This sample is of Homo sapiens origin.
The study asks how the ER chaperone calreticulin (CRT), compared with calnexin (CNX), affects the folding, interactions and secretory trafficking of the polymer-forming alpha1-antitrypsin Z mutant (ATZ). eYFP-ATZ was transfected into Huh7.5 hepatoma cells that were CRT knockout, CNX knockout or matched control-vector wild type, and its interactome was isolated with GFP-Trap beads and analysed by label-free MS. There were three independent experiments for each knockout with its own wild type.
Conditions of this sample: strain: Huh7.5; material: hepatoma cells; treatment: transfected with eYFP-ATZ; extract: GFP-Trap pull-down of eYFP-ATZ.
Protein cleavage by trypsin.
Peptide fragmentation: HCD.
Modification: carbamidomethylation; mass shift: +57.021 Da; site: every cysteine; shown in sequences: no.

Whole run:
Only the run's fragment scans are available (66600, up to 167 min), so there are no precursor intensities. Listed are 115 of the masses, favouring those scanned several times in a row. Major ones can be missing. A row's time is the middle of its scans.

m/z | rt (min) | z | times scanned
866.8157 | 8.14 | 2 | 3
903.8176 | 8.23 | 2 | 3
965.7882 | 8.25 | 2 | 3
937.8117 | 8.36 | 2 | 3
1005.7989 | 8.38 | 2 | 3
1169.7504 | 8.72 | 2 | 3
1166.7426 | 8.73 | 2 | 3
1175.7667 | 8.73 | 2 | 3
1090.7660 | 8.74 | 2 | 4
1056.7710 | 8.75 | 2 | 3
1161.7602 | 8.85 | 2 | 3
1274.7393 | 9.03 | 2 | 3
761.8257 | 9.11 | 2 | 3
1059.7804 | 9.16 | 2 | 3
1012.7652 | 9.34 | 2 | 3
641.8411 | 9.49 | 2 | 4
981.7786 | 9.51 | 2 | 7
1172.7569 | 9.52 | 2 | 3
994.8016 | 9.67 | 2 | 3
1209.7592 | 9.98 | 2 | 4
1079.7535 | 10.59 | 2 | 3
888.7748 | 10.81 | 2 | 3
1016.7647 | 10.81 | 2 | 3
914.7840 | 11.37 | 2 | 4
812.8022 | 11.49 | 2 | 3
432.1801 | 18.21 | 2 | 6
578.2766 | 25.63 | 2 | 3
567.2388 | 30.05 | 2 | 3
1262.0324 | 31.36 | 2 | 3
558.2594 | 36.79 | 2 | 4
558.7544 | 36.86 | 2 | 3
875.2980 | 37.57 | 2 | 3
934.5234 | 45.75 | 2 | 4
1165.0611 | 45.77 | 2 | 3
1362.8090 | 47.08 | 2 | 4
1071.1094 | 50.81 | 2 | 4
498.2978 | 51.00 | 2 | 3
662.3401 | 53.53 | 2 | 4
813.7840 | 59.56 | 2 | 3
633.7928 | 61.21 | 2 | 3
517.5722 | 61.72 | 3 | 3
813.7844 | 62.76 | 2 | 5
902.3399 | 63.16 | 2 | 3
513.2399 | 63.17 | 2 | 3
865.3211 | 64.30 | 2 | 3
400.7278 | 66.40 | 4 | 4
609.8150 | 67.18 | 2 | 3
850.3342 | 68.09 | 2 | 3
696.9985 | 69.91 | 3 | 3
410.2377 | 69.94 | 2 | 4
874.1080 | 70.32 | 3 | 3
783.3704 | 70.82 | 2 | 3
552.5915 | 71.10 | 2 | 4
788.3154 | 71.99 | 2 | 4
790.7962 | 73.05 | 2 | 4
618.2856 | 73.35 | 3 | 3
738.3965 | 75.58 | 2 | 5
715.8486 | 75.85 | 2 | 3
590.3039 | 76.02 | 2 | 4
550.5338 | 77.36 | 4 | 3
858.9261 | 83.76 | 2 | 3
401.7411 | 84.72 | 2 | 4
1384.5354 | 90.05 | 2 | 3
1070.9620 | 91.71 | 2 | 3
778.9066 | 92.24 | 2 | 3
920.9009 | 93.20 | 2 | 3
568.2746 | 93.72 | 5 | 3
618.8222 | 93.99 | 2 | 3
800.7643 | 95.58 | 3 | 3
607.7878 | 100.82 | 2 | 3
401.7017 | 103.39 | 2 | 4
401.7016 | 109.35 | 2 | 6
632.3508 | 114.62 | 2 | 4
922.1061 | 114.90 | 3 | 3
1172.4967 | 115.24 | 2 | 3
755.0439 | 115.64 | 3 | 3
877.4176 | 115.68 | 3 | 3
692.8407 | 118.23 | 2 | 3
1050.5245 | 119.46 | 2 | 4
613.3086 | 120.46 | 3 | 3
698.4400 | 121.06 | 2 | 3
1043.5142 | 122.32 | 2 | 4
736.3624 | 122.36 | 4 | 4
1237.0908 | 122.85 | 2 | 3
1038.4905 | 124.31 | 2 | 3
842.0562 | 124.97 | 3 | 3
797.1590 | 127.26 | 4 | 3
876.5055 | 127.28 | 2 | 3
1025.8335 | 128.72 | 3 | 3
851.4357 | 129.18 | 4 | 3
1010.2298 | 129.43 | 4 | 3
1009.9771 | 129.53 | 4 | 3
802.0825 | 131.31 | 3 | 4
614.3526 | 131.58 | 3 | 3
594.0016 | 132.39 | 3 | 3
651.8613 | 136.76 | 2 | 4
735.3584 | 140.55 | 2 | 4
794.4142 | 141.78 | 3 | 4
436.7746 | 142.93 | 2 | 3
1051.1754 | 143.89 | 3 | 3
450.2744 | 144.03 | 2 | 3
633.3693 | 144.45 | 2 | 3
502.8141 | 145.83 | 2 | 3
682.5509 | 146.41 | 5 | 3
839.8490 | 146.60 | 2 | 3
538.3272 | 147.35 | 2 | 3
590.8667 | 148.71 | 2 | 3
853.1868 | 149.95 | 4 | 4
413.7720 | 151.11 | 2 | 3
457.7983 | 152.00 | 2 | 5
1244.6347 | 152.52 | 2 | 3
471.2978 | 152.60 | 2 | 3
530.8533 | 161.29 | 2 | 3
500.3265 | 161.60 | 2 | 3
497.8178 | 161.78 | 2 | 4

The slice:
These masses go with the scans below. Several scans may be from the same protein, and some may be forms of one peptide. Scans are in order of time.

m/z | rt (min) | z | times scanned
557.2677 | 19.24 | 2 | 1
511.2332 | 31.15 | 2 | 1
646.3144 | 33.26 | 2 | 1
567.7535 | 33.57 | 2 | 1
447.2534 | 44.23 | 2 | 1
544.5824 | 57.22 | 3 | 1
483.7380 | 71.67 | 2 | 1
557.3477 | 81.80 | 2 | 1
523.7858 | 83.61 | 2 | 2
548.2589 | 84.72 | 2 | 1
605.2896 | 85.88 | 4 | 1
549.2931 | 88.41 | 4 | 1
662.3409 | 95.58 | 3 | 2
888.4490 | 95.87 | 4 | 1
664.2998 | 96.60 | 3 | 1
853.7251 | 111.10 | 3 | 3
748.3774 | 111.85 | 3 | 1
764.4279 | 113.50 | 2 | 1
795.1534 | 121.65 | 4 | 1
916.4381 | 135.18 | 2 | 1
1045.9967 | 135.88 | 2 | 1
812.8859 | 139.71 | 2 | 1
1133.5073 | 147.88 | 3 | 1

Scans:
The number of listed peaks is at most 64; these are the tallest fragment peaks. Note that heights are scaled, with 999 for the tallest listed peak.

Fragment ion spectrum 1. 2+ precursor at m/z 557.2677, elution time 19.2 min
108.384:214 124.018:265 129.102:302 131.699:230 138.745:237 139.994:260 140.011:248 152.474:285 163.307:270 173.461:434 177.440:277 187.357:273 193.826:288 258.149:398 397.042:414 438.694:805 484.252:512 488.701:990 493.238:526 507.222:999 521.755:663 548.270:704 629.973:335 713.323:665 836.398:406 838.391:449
Interpretation: AGSGKNDHAEK
Certainty: 99%
Protein: Ran-specific GTPase-activating protein (RANBP1, P43487)
Fragment annotation: 548.270: p-H2O(2+); 713.323: y6; 521.755: y10(2+); 493.238: y9(2+); 484.252: y4; 838.391: b9; 258.149: y2-H2O; 129.102: y1-H2O

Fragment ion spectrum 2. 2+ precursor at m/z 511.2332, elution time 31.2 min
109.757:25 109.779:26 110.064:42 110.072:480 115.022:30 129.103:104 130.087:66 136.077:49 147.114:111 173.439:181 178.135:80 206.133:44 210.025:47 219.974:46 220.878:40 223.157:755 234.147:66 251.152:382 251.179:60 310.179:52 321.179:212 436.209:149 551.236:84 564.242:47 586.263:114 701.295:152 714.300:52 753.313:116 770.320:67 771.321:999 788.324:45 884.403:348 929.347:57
Interpretation: HIGYDDSSK
Certainty: 99%
Protein: S-adenosylmethionine synthase isoform type-2 (MAT2A, P31153)
Fragment annotation: 771.321: y7; 223.157: a2; 110.072: immonium H; 251.152: b2; 884.403: y8; 321.179: y3; 701.295: b6; 436.209: y4; 753.313: y7-H2O; 586.263: b5; 147.114: y1; 129.103: y1-H2O; 551.236: y5; 770.320: b7-H2O; 234.147: y2; 130.087: y1-NH3; 714.300: y6; 136.077: immonium Y; 788.324: b7

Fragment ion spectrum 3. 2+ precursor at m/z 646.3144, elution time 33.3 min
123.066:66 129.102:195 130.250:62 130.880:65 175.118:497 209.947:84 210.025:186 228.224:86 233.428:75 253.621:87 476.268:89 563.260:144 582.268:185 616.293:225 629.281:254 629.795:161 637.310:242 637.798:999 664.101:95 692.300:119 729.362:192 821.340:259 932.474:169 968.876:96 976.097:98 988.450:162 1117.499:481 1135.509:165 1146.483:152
Interpretation: KWREEQMER
Certainty: 99%
Protein: Clathrin light chain A (CLTA, P09496)
Fragment annotation: 637.798: p-NH3(2+); 175.118: y1; 1117.499: b8; 821.340: y6; 637.310: p-H2O(2+); 729.362: b5; 582.268: y8(2+); 988.450: b7; 1146.483: y8-NH3; 563.260: y4; 692.300: y5

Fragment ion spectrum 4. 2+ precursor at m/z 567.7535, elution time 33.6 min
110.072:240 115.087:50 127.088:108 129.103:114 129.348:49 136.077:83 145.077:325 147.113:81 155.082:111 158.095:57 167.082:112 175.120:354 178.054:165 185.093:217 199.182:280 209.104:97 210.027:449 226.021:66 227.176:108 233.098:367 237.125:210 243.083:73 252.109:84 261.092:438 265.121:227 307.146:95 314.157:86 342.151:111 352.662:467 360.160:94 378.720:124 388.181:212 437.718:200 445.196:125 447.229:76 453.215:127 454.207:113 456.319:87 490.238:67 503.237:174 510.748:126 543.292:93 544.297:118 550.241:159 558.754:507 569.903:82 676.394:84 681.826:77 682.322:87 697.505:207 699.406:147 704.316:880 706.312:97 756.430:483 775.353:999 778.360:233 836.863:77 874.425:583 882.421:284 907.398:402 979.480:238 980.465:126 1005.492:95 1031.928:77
Interpretation: EMVAHNYDR
Certainty: 99%
Protein: Microsomal triglyceride transfer protein large subunit (MTTP, P55157)
Fragment annotation: 775.353: y6; 704.316: y5; 874.425: y7; 558.754: p-H2O(2+); 352.662: y5(2+); 261.092: b2; 233.098: a2; 175.120: y1; 110.072: immonium H; 388.181: y6(2+); 437.718: y7(2+); 503.237: y8(2+); 453.215: y3; 342.151: b3-H2O; 209.104: internal AH; 360.160: b3; 252.109: internal HN; 136.077: immonium Y; 243.083: b2-H2O; 158.095: y1-NH3

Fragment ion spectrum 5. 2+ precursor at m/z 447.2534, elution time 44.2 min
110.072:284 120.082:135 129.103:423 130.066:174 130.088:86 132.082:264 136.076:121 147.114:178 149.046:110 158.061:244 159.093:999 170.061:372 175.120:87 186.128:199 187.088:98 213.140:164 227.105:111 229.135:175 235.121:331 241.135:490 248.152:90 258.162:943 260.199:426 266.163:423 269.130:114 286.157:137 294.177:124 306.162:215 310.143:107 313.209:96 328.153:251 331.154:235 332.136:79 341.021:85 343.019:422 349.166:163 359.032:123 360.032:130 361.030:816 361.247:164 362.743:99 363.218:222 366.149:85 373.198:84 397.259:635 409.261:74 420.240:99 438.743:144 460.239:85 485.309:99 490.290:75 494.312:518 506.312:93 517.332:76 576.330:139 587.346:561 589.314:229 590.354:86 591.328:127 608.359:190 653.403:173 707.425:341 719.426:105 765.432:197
Interpretation: WVNPHKL
Certainty: 99%
Protein: Glucose-6-phosphate 1-dehydrogenase (G6PD, P11413)
Fragment annotation: 159.093: immonium W; 258.162: a2; 397.259: y3; 494.312: y4; 260.199: y2; 707.425: y6; 110.072: immonium H; 363.218: internal PHK; 608.359: y5; 349.166: internal NPH; 438.743: p-NH3(2+); 286.157: b2; 591.328: y5-NH3; 373.198: b6-NH3(2+)

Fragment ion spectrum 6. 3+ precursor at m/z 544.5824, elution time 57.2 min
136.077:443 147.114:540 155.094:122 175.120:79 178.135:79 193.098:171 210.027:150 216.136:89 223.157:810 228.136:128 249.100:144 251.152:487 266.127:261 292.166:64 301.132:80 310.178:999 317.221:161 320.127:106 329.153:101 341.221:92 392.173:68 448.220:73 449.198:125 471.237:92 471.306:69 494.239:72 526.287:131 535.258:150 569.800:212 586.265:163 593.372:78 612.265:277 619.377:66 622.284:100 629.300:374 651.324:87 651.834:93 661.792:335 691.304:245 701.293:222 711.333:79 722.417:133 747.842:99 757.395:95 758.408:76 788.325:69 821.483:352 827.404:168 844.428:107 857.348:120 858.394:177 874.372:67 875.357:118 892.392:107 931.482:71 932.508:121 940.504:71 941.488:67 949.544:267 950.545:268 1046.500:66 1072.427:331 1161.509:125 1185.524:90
Compared with scan 2, the neutral mass is about 610.27 Da heavier. Shared peaks include scan 2's b2, b5, b6, b7 and y1. Shifted by that mass: that scan's y2 to 844.428 (y7 here), y5 to 1161.509 (y10 here).
Interpretation: HIGYDDSSKGFDYK
Certainty: 99%
Protein: S-adenosylmethionine synthase isoform type-2 (MAT2A, P31153)
Fragment annotation: 310.178: y2; 223.157: a2; 147.114: y1; 251.152: b2; 136.077: immonium Y; 629.300: y5; 661.792: b12(2+); 612.265: y5-NH3; 691.304: y12(2+); 701.293: b6; 827.404: y7-NH3; 586.265: b5; 1161.509: y10; 857.348: b8-H2O; 875.357: b8; 844.428: y7; 320.127: internal GFD; 747.842: y13(2+); 757.395: y6; 471.237: b4; 216.136: internal SK; 448.220: internal KGFD; 788.325: b7; 292.166: y2-H2O

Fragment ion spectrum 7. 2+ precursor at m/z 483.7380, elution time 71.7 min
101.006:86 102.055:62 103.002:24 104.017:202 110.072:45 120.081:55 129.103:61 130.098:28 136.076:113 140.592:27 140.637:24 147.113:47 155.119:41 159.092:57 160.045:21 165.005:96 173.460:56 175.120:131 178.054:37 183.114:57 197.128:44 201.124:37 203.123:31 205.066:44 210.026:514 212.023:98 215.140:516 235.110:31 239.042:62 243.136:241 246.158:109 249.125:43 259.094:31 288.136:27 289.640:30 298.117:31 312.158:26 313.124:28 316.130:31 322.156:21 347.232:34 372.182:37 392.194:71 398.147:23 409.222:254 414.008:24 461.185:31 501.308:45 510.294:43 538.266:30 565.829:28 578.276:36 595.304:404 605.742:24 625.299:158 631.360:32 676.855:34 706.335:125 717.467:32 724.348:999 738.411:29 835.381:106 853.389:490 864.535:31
Interpretation: LEEWYAR
Certainty: 99%
Protein: Clathrin light chain A (CLTA, P09496)
Fragment annotation: 724.348: y5; 215.140: a2; 853.389: y6; 595.304: y4; 409.222: y3; 243.136: b2; 175.120: y1; 706.335: y5-H2O; 136.076: immonium Y; 246.158: y2; 835.381: y6-H2O; 392.194: y3-NH3; 102.055: immonium E; 159.092: immonium W; 372.182: b3; 578.276: y4-NH3; 259.094: internal EE; 235.110: internal YA; 316.130: internal EW; 289.640: y4-NH3(2+); 288.136: internal EW-CO

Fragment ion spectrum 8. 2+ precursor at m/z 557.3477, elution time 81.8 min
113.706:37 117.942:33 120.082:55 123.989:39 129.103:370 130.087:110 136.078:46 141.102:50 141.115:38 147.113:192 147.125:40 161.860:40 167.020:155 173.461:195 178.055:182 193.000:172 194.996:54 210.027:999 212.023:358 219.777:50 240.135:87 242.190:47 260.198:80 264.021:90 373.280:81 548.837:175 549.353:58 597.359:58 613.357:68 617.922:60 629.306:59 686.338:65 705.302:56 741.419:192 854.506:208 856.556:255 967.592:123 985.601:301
Interpretation: KEEILQILK
Certainty: 99%
Protein: Microsomal triglyceride transfer protein large subunit (MTTP, P55157)
Fragment annotation: 129.103: y1-H2O; 985.601: y8; 856.556: y7; 854.506: b7; 741.419: b6; 147.113: y1; 548.837: p-NH3(2+); 967.592: b8; 130.087: y1-NH3; 240.135: b2-H2O; 373.280: y3; 260.198: y2; 613.357: b5; 242.190: y2-H2O

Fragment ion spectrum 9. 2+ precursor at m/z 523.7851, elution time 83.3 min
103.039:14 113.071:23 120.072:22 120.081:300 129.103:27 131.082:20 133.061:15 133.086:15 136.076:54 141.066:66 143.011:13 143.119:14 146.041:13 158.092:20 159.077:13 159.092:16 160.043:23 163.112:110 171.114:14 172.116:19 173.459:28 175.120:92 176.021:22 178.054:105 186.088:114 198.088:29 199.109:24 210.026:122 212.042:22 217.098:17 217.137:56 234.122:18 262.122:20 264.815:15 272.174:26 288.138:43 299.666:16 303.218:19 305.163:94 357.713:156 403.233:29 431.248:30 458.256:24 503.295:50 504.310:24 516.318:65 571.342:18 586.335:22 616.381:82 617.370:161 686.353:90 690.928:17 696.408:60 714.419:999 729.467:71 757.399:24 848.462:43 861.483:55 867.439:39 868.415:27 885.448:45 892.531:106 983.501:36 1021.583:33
Interpretation: GGAFPTIVER
Certainty: 99%
Protein: Protein disulfide-isomerase A6 (PDIA6, Q15084)
Fragment annotation: 714.419: y6; 120.081: immonium F; 617.370: y5; 357.713: y6(2+); 186.088: b3; 175.120: y1; 516.318: y4; 696.408: y6-H2O; 861.483: y7; 431.248: y7(2+); 403.233: y3; 199.109: internal PT; 458.256: y8-NH3(2+); 158.092: a3; 171.114: internal PT-CO

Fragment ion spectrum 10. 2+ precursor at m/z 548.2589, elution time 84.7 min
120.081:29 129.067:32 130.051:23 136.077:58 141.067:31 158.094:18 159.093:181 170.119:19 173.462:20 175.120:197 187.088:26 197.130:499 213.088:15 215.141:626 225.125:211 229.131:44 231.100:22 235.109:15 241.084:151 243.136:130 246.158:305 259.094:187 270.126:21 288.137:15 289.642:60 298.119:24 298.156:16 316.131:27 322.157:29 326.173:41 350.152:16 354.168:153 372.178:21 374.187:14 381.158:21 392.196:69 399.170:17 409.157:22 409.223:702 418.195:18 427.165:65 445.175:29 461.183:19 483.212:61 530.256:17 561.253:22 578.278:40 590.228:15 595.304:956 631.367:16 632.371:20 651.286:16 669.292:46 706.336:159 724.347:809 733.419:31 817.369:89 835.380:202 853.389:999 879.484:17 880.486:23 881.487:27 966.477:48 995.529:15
Compared with scan 7, this peptide measures about 129.04 Da heavier. Shared peaks include that scan's y1, y2, y3, y4, y5 and y6. Shifted by that mass: that scan's b2 to 372.178 (b3 here).
Interpretation: ELEEWYAR
Certainty: 99%
Protein: Clathrin light chain A (CLTA, P09496)
Fragment annotation: 853.389: y6; 595.304: y4; 724.347: y5; 409.223: y3; 215.141: a2; 246.158: y2; 225.125: b2-H2O; 835.380: y6-H2O; 175.120: y1; 259.094: internal EE; 159.093: immonium W; 706.336: y5-H2O; 354.168: b3-H2O; 241.084: internal EE-H2O; 243.136: b2; 392.196: y3-NH3; 427.165: internal EEW-H2O; 483.212: b4-H2O; 289.642: y4-NH3(2+); 136.077: immonium Y; 966.477: y7; 669.292: b5-H2O; 229.131: y2-NH3; 578.278: y4-NH3; 322.157: internal WY-CO; 445.175: internal EEW; 316.131: internal EW; 298.119: internal EW-H2O; 231.100: internal EE-CO; 372.178: b3; 418.195: y6-H2O(2+); 158.094: y1-NH3; 298.156: y4(2+); 350.152: internal WY; 288.137: internal EW-CO; 235.109: internal YA

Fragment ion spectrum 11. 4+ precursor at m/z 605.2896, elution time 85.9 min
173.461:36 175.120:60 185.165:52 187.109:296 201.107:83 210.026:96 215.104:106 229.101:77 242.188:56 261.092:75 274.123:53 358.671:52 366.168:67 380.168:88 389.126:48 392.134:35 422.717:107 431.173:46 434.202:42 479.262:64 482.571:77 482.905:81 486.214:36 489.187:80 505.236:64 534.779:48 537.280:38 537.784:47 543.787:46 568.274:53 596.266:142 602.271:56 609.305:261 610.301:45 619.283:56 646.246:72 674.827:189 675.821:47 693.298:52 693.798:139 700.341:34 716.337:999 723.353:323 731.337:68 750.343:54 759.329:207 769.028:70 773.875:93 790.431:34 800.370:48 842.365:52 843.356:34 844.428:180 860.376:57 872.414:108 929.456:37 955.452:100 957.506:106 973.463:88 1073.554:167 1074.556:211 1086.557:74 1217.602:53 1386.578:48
Interpretation: ICANHYITPMMELKPNAGSDR
Certainty: 99%
Protein: Ran-specific GTPase-activating protein (RANBP1, P43487)
Fragment annotation: 716.337: y7; 723.353: y13(2+); 609.305: y11(2+); 759.329: b6; 674.827: y12(2+); 844.428: y8; 596.266: b5; 872.414: b7; 422.717: y8(2+); 955.452: b8-H2O; 773.875: y14(2+); 973.463: b8; 380.168: b6(2+); 201.107: internal PM-CO; 482.905: y13(3+) isotope; 489.187: internal PMME; 229.101: internal PM; 482.571: y13(3+); 261.092: internal ME; 1086.557: y10; 769.028: y20(3+); 731.337: a6; 505.236: y5; 479.262: y9(2+); 175.120: y1; 242.188: internal LK; 602.271: internal PMMEL; 619.283: y6; 568.274: b14(3+); 274.123: b2; 1217.602: y11; 358.671: y7(2+); 534.779: y10-H2O(2+); 543.787: y10(2+); 434.202: y4; 486.214: internal ANHY; 392.134: internal MME

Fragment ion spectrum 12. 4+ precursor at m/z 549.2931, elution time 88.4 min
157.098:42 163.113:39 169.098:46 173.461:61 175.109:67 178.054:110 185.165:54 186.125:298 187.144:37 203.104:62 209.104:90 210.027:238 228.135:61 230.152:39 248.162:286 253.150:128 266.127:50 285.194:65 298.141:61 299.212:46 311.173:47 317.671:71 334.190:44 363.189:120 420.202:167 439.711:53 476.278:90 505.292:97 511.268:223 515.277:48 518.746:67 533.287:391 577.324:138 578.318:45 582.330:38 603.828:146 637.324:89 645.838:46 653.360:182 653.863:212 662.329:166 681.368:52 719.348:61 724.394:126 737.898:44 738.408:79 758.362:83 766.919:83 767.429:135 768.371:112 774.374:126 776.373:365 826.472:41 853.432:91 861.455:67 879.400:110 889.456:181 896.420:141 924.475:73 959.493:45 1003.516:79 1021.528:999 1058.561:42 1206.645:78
Interpretation: AHGPGLEGGLVGKPAEFTIDTK
Certainty: 99%
Protein: Filamin-B (FLNB, O75369)
Fragment annotation: 1021.528: y9; 533.287: b6; 776.373: b9; 186.125: internal GK; 248.162: y2; 511.268: y9(2+); 653.863: y12(2+) isotope; 653.360: y12(2+); 889.456: b10; 420.202: b5; 662.329: b7; 603.828: y11(2+); 577.324: y5; 724.394: y6; 363.189: y3; 505.292: a6; 853.432: y7; 209.104: b2; 476.278: y4; 766.919: y15(2+); 758.362: b9-H2O; 738.408: y14(2+); 1003.516: y9-H2O; 1206.645: y11; 924.475: y8; 285.194: internal VGK; 228.135: internal GGL; 298.141: internal PAE; 719.348: b8; 266.127: b3; 515.277: b6-H2O; 169.098: internal PA; 578.318: b13-H2O(2+); 157.098: internal VG; 230.152: y2-H2O

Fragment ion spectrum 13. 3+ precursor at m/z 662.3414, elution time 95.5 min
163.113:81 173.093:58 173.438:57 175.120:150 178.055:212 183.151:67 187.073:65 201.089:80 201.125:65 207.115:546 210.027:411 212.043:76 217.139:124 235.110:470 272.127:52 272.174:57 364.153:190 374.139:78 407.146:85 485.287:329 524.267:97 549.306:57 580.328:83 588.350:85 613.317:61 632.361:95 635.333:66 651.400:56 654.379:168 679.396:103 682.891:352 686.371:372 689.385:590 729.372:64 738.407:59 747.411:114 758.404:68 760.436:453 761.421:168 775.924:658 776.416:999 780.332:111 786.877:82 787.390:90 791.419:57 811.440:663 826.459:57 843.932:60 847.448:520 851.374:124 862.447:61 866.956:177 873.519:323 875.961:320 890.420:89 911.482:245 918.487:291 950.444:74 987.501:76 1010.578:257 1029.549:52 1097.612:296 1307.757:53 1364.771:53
Interpretation: YAEAGEGPISHLATTALQR
Certainty: 99%
Protein: Microsomal triglyceride transfer protein large subunit (MTTP, P55157)
Fragment annotation: 811.440: y16(2+); 775.924: y15(2+); 207.115: a2; 235.110: b2; 760.436: y7; 682.891: y13(2+); 873.519: y8; 875.961: y17(2+); 1097.612: y10; 1010.578: y9; 911.482: y18(2+); 364.153: b3; 866.956: y17-H2O(2+); 654.379: y12(2+); 175.120: y1; 747.411: y14(2+); 588.350: y5; 201.089: internal AE; 187.073: internal GE; 201.125: internal IS; 738.407: y14-H2O(2+); 173.093: internal AT; 549.306: y10(2+); 1364.771: y13; 1307.757: y12; 272.127: internal AEA

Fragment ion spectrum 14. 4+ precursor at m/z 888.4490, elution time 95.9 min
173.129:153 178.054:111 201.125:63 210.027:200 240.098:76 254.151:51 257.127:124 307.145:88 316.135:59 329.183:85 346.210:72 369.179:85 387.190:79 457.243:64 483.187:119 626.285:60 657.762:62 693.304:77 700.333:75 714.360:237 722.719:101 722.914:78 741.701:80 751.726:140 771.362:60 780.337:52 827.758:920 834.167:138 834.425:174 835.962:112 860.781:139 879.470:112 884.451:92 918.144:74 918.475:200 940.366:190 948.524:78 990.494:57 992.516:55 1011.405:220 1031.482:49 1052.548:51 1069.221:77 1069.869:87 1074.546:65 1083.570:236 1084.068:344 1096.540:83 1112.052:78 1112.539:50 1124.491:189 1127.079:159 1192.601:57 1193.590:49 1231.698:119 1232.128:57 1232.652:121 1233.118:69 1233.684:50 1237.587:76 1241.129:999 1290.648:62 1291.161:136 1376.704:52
Interpretation: SLQQQDVTAVPMSPSSHSPEGRPPPLLPGGPVCK
Certainty: 99%
Protein: Polyamine deacetylase HDAC10 (HDAC10, Q969S8)
Fragment annotation: 1241.129: y24(2+); 827.758: y24(3+); 1084.068: y21(2+) isotope; 714.360: y7; 1083.570: y21(2+); 918.475: y27(3+) isotope; 1127.079: y22(2+); 173.129: a2; 751.726: y22(3+); 860.781: y25(3+); 257.127: internal QQ; 1231.698: y12; 835.962: y16(2+); 879.470: y17(2+); 722.719: y21(3+); 884.451: y26(3+); 307.145: y2; 329.183: b3; 387.190: internal DVTA; 722.914: y14(2+); 700.333: b6; 918.144: y27(3+); 1074.546: y21-H2O(2+); 457.243: b4; 201.125: b2; 1290.648: y25(2+); 316.135: internal PMS; 1192.601: y23(2+); 1232.128: y24-H2O(2+); 1376.704: y27(2+); 1052.548: b10-H2O; 254.151: internal GPV

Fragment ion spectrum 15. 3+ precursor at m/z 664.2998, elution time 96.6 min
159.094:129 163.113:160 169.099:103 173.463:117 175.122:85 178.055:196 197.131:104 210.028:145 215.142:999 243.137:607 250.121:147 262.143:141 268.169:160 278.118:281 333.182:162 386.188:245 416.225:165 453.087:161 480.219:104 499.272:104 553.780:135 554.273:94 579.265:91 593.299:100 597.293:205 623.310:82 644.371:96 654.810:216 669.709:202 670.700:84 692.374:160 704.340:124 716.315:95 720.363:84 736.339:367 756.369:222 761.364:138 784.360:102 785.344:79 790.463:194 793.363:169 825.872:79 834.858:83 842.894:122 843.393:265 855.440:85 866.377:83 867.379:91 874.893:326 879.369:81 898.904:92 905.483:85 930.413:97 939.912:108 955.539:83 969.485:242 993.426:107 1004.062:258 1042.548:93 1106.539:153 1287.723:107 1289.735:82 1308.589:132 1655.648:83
Interpretation: LEYNYN[+0.9840]SHNVYIM[+15.9949]ADK
Certainty: 98%
Protein: Green fluorescent protein (GFP, P42212, Aequorea victoria)
Fragment annotation: 215.142: a2; 243.137: b2; 736.339: y12(2+); 874.893: y14(2+); 278.118: internal YN; 969.485: y8; 756.369: y6; 654.810: y11(2+); 597.293: y10(2+); 793.363: y13(2+); 333.182: y3; 692.374: y6-CH4SO; 1106.539: y9; 250.121: internal YN-CO; 262.143: y2; 761.364: y13-CH4SO(2+); 553.780: y9(2+); 704.340: y12-CH4SO(2+); 842.894: y14-CH4SO(2+); 480.219: y4; 784.360: y13-H2O(2+); 593.299: y5; 930.413: y15-H2O(2+); 1042.548: y9-CH4SO; 905.483: y8-CH4SO; 855.440: y7; 866.377: y14-NH3(2+)

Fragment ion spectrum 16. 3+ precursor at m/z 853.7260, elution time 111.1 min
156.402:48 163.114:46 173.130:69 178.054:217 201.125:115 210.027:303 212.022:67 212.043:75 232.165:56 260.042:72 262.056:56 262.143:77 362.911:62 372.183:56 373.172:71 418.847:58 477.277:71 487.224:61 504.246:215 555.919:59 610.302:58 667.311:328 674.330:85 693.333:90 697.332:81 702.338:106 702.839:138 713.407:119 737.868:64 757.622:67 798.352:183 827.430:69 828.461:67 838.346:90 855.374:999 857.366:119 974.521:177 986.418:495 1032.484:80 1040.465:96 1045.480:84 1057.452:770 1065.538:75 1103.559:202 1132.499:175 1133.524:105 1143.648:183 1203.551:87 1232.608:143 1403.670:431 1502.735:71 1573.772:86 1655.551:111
Interpretation: VTYLVHNFEEGGGVAMGMYNQDK
Certainty: 99%
Protein: Isocitrate dehydrogenase [NADP] cytoplasmic (IDH1, O75874)
Fragment annotation: 855.374: y7; 1057.452: y9; 986.418: y8; 1403.670: b13; 667.311: y5; 504.246: y4; 1103.559: b9; 798.352: y6; 974.521: b8; 1232.608: b10; 702.839: b13(2+) isotope; 713.407: b6; 201.125: b2; 702.338: b13(2+); 693.333: b13-H2O(2+); 838.346: y7-NH3; 1573.772: b15; 262.143: y2; 1502.735: b14; 477.277: b4; 373.172: y3-NH3; 173.130: a2; 487.224: y4-NH3

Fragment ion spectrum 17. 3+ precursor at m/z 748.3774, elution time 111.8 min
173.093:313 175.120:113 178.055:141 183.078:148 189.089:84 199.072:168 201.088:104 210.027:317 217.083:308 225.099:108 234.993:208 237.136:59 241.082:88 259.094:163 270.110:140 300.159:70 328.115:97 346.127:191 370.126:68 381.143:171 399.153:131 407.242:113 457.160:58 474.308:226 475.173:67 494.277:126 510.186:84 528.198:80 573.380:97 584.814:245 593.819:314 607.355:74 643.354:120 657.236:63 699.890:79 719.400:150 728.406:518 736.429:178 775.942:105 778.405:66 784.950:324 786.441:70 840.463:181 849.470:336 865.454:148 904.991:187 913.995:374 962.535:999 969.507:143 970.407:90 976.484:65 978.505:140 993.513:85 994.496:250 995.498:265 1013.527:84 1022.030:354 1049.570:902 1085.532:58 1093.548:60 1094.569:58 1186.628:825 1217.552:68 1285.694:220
Interpretation: EASEEELGLVHSPEYVSLVR
Certainty: 99%
Protein: Polyamine deacetylase HDAC10 (HDAC10, Q969S8)
Fragment annotation: 962.535: y8; 1049.570: y9; 1186.628: y10; 728.406: y13(2+); 913.995: y16(2+); 1022.030: y18(2+); 849.470: y15(2+); 784.950: y14(2+); 593.819: y10(2+); 173.093: a2; 217.083: internal SE; 584.814: y10-H2O(2+); 474.308: y4; 1285.694: y11; 346.127: internal SEE; 904.991: y16-H2O(2+); 840.463: y15-H2O(2+); 199.072: internal SE-H2O; 259.094: internal EE; 183.078: b2-H2O; 969.507: y17-H2O(2+); 270.110: b3-H2O; 978.505: y17(2+); 399.153: b4-H2O; 643.354: y11(2+); 407.242: internal GLVH; 175.120: y1; 225.099: internal HS; 775.942: y14-H2O(2+); 201.088: b2; 328.115: internal SEE-H2O; 573.380: y5; 241.082: internal EE-H2O; 189.089: internal SE-CO; 1013.527: y18-NH3(2+); 528.198: b5-H2O; 699.890: y12(2+); 300.159: internal ELG; 475.173: internal SEEE; 976.484: b18-H2O(2+); 657.236: b6-H2O; 237.136: internal VH

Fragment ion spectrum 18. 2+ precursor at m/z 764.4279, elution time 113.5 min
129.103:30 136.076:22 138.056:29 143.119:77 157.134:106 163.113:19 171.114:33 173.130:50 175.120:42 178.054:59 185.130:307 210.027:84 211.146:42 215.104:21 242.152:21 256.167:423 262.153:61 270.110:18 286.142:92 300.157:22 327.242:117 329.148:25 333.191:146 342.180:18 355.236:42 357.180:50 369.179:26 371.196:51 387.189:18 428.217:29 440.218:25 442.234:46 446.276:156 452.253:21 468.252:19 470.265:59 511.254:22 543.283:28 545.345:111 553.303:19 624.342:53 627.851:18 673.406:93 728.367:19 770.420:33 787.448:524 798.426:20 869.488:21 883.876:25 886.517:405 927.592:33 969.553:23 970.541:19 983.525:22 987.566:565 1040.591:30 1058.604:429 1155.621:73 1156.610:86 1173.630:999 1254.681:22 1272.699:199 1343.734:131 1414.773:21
Interpretation: LAAVDATVNQVLASR
Certainty: 99%
Protein: Protein disulfide-isomerase A6 (PDIA6, Q15084)
Fragment annotation: 1173.630: y11; 987.566: y9; 787.448: y7; 1058.604: y10; 256.167: b3; 886.517: y8; 185.130: b2; 1272.699: y12; 446.276: y4; 333.191: y3; 1343.734: y13; 327.242: a4; 545.345: y5; 157.134: a2; 673.406: y6; 286.142: internal AVD; 1156.610: y11-NH3; 143.119: internal AV-CO; 1155.621: y11-H2O; 262.153: y2; 470.265: b5; 624.342: b7-H2O; 357.180: internal AAVD; 175.120: y1; 355.236: b4; 770.420: y7-NH3; 171.114: internal AV; 1040.591: y10-H2O; 969.553: y9-H2O; 1254.681: y12-H2O; 983.525: b10; 452.253: b5-H2O; 869.488: y8-NH3; 242.152: internal AAV; 215.104: internal VD; 1414.773: y14; 970.541: y9-NH3; 342.180: internal VNQ; 387.189: internal VDAT; 627.851: y12-H2O(2+)

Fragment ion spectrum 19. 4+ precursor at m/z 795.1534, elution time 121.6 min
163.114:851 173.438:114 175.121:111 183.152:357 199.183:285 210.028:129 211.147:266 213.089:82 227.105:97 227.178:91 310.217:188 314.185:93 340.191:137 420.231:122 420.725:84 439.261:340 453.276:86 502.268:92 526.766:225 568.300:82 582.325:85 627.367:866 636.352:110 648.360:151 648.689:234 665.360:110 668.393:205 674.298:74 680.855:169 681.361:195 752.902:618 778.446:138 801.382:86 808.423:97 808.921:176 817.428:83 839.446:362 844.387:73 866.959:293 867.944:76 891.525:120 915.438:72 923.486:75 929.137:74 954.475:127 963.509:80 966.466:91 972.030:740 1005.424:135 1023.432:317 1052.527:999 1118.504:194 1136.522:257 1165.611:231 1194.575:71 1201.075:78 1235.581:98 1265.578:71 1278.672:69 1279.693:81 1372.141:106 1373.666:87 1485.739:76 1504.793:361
Interpretation: YASICQQN[+0.9840]GIVPIVEPEILPDGDHDLKR
Certainty: 80%
Protein: Fructose-bisphosphate aldolase A (ALDOA, P04075) (or a close relative), if the peptide is right
Fragment annotation: 1052.527: y9; 972.030: y17(2+); 752.902: y13(2+); 1504.793: y13; 183.152: internal PI-CO; 439.261: internal PIVE; 1023.432: b9; 866.959: y15(2+); 199.183: internal IL-CO; 211.147: internal PI; 1136.522: b10; 648.689: y17(3+) isotope; 1165.611: y10; 526.766: y9(2+); 668.393: y5; 1118.504: b10-H2O; 310.217: internal IVP; 808.921: y14-H2O(2+) isotope; 648.360: y17(3+); 340.191: internal PEI; 1005.424: b9-H2O; 175.121: y1; 665.360: internal PIVEPE; 1235.581: b11; 227.105: internal EP; 808.423: y14-H2O(2+); 502.268: y13(3+); 227.178: internal IL; 453.276: internal PEIL; 420.725: y7(2+); 817.428: y14(2+); 213.089: internal PD; 963.509: y17-NH3(2+)

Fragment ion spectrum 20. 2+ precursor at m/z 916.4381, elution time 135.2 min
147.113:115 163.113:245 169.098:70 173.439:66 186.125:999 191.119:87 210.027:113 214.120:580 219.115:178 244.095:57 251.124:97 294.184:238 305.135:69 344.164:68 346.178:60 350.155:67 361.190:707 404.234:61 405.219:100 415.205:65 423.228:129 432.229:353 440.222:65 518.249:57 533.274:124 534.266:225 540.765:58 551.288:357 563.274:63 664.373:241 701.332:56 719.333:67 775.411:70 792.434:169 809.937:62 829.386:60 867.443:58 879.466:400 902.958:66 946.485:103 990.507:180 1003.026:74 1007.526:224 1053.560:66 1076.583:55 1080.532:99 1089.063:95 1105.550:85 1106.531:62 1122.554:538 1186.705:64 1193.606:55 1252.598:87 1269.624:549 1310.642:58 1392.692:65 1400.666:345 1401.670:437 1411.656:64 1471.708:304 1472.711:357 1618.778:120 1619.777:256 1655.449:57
Interpretation: NVFAMFDQSQIQEFK
Certainty: 99%
Protein: Myosin regulatory light chain 12B (MYL12B, O14950) (or a close relative)
Fragment annotation: 186.125: a2; 361.190: b3; 214.120: b2; 1269.624: y10; 1122.554: y9; 1401.670: y11 isotope; 879.466: y7; 551.288: y4; 1472.711: y12 isotope; 432.229: b4; 1400.666: y11; 1471.708: y12; 664.373: y5; 294.184: y2; 534.266: y4-NH3; 1007.526: y8; 990.507: y8-NH3; 219.115: internal FA; 792.434: y6; 423.228: y3; 533.274: y4-H2O; 1618.778: y13; 147.113: y1; 405.219: y3-H2O; 1252.598: y10-NH3; 191.119: internal FA-CO; 775.411: y6-NH3; 344.164: b3-NH3; 350.155: internal FAM; 415.205: b4-NH3; 563.274: b5; 404.234: a4; 244.095: internal DQ

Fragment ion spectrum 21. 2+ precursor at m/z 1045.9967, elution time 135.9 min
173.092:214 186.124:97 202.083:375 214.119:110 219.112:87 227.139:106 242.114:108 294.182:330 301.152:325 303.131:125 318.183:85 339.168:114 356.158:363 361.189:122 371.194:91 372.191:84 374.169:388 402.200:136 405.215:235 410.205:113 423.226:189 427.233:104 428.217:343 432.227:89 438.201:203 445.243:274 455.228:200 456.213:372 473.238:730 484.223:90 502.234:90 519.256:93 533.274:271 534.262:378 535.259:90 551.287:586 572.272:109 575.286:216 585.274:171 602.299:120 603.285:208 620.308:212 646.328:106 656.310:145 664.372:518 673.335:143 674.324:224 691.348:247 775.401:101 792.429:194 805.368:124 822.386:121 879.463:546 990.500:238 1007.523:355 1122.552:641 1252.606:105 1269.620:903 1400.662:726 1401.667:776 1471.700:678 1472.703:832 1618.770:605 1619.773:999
Against scan 20, this peptide measures about 259.12 Da heavier. Recurring here: that scan's y6, y7, y8, y9, y10, y11, y12 and y13. Moved by the same mass: that scan's b2 to 473.238 (b5 here), b3 to 620.308 (b6 here), b4 to 691.348 (b7 here), b5 to 822.386 (b8 here).
Interpretation: ATSNVFAMFDQSQIQEFK
Certainty: 99%
Protein: Myosin regulatory light chain 12B (MYL12B, O14950) (or a close relative)
Fragment annotation: 1619.773: y13 isotope; 1269.620: y10; 1472.703: y12 isotope; 1401.667: y11 isotope; 473.238: b5; 1400.662: y11; 1471.700: y12; 1122.552: y9; 1618.770: y13; 551.287: y4; 879.463: y7; 664.372: y5; 374.169: b4; 534.262: y4-NH3; 202.083: internal SN; 456.213: b5-NH3; 356.158: b4-H2O; 1007.523: y8; 294.182: y2; 301.152: internal SNV; 445.243: a5; 533.274: y4-H2O; 691.348: b7; 990.500: y8-NH3; 405.215: y3-H2O; 674.324: b7-NH3; 173.092: b2; 620.308: b6; 603.285: b6-NH3; 455.228: b5-H2O; 792.429: y6; 423.226: y3; 673.335: b7-H2O; 402.200: internal TSNV; 303.131: internal TSN; 361.189: internal NVF; 822.386: b8; 602.299: b6-H2O; 214.119: internal NV; 242.114: b3-H2O; 775.401: y6-NH3; 186.124: internal NV-CO; 371.194: internal IQE; 432.227: internal NVFA; 219.112: internal FA; 318.183: internal VFA

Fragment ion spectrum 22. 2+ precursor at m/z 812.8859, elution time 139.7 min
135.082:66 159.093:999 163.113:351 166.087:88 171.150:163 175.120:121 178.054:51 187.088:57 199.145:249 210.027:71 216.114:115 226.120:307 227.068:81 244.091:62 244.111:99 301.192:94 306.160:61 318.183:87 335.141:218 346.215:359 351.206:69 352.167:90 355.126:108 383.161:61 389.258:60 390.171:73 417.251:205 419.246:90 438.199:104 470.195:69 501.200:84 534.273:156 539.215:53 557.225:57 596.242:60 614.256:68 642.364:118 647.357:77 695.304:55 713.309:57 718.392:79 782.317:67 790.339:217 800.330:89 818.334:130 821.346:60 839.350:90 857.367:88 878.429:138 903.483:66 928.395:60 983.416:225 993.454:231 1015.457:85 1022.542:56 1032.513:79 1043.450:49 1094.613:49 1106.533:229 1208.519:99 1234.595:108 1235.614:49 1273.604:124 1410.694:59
Interpretation: VVFAPQPDSTSSGWF
Certainty: 90%
Protein: Microsomal triglyceride transfer protein large subunit (MTTP, P55157)
Fragment annotation: 159.093: immonium W; 346.215: b3; 199.145: b2; 983.416: y9; 417.251: b4; 171.150: a2; 1273.604: b13; 642.364: b6; 438.199: internal PQPD; 1208.519: y11; 352.167: y2; 166.087: y1; 318.183: internal VFA; 389.258: a4

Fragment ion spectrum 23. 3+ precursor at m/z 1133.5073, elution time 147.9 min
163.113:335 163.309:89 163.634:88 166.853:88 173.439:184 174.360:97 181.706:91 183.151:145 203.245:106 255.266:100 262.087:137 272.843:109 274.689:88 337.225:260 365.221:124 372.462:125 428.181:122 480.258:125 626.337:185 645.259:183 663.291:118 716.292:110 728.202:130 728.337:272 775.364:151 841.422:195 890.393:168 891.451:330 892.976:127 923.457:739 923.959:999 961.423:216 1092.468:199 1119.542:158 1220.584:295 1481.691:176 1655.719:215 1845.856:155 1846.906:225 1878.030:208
Interpretation: NPTDAYLDAMM[+15.9949]NEAPGPINFTMFLTM[+15.9949]FGEK
Certainty: 75%
Other candidates: NPTDAYLDAM[+15.9949]MNEAPGPINFTMFLTM[+15.9949]FGEK, 15%
These differ only in where the modification sits.
Protein: Myosin regulatory light chain 12B (MYL12B, O14950)
Fragment annotation for the leading candidate: 923.959: y16(2+) isotope; 923.457: y16(2+); 1220.584: y10; 728.337: y6; 961.423: b9; 1092.468: b10; 841.422: y7; 626.337: internal PGPINF; 645.259: b6-NH3; 1481.691: y12; 890.393: b8; 1119.542: y9; 1845.856: y16; 775.364: b7; 480.258: y4; 365.221: internal PGPI; 428.181: b4

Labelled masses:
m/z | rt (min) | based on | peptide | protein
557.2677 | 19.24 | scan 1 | AGSGKNDHAEK | RANBP1
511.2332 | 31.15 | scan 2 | HIGYDDSSK | MAT2A
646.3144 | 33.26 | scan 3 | KWREEQMER | CLTA
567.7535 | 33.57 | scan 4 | EMVAHNYDR | MTTP
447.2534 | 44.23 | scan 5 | WVNPHKL | G6PD
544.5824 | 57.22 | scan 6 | HIGYDDSSKGFDYK | MAT2A
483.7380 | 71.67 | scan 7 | LEEWYAR | CLTA
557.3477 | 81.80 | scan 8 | KEEILQILK | MTTP
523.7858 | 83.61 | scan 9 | GGAFPTIVER | PDIA6
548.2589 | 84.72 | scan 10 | ELEEWYAR | CLTA
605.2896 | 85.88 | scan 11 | ICANHYITPMMELKPNAGSDR | RANBP1
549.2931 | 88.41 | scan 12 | AHGPGLEGGLVGKPAEFTIDTK | FLNB
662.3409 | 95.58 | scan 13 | YAEAGEGPISHLATTALQR | MTTP
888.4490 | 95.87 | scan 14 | SLQQQDVTAVPMSPSSHSPEGRPPPLLPGGPVCK | HDAC10
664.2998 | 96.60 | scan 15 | LEYNYN[+0.9840]SHNVYIM[+15.9949]ADK | GFP
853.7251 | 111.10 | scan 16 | VTYLVHNFEEGGGVAMGMYNQDK | IDH1
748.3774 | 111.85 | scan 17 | EASEEELGLVHSPEYVSLVR | HDAC10
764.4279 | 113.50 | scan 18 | LAAVDATVNQVLASR | PDIA6
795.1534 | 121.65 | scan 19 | YASICQQN[+0.9840]GIVPIVEPEILPDGDHDLKR (uncertain) | ALDOA (or a close relative), if the peptide is right
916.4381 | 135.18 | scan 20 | NVFAMFDQSQIQEFK | MYL12B (or a close relative)
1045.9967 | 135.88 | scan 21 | ATSNVFAMFDQSQIQEFK | MYL12B (or a close relative)
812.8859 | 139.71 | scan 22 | VVFAPQPDSTSSGWF | MTTP
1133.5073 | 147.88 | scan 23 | NPTDAYLDAMM[+15.9949]NEAPGPINFTMFLTM[+15.9949]FGEK (site uncertain) | MYL12B

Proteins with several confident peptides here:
- Scans 1 and 11: 2 peptides of Ran-specific GTPase-activating protein (RANBP1, P43487). These scans cover residues 98-118 and 169-179 of its 201 residues.
- Scans 2 and 6: 2 peptides of S-adenosylmethionine synthase isoform type-2 (MAT2A, P31153). These scans cover residues 89-102 of its 395 residues.
- Scans 3, 7 and 10: 3 peptides of Clathrin light chain A (CLTA, P09496). These scans cover residues 112-120 and 142-149 of its 248 residues.
- Scans 4, 8, 13 and 22: 4 peptides of Microsomal triglyceride transfer protein large subunit (MTTP, P55157). These scans cover residues 341-349, 492-510, 599-607 and 880-894 of its 894 residues.
- Scans 9 and 18: 2 peptides of Protein disulfide-isomerase A6 (PDIA6, Q15084). These scans cover residues 217-231 and 400-409 of its 440 residues.
- Scans 14 and 17: 2 peptides of Polyamine deacetylase HDAC10 (HDAC10, Q969S8). These scans cover residues 54-73 and 356-389 of its 669 residues.
- Scans 20, 21 and 23: 3 peptides of Myosin regulatory light chain 12B (MYL12B, O14950). These scans cover residues 18-35 and 64-93 of its 172 residues. 2 of the peptides could also come from a close relative.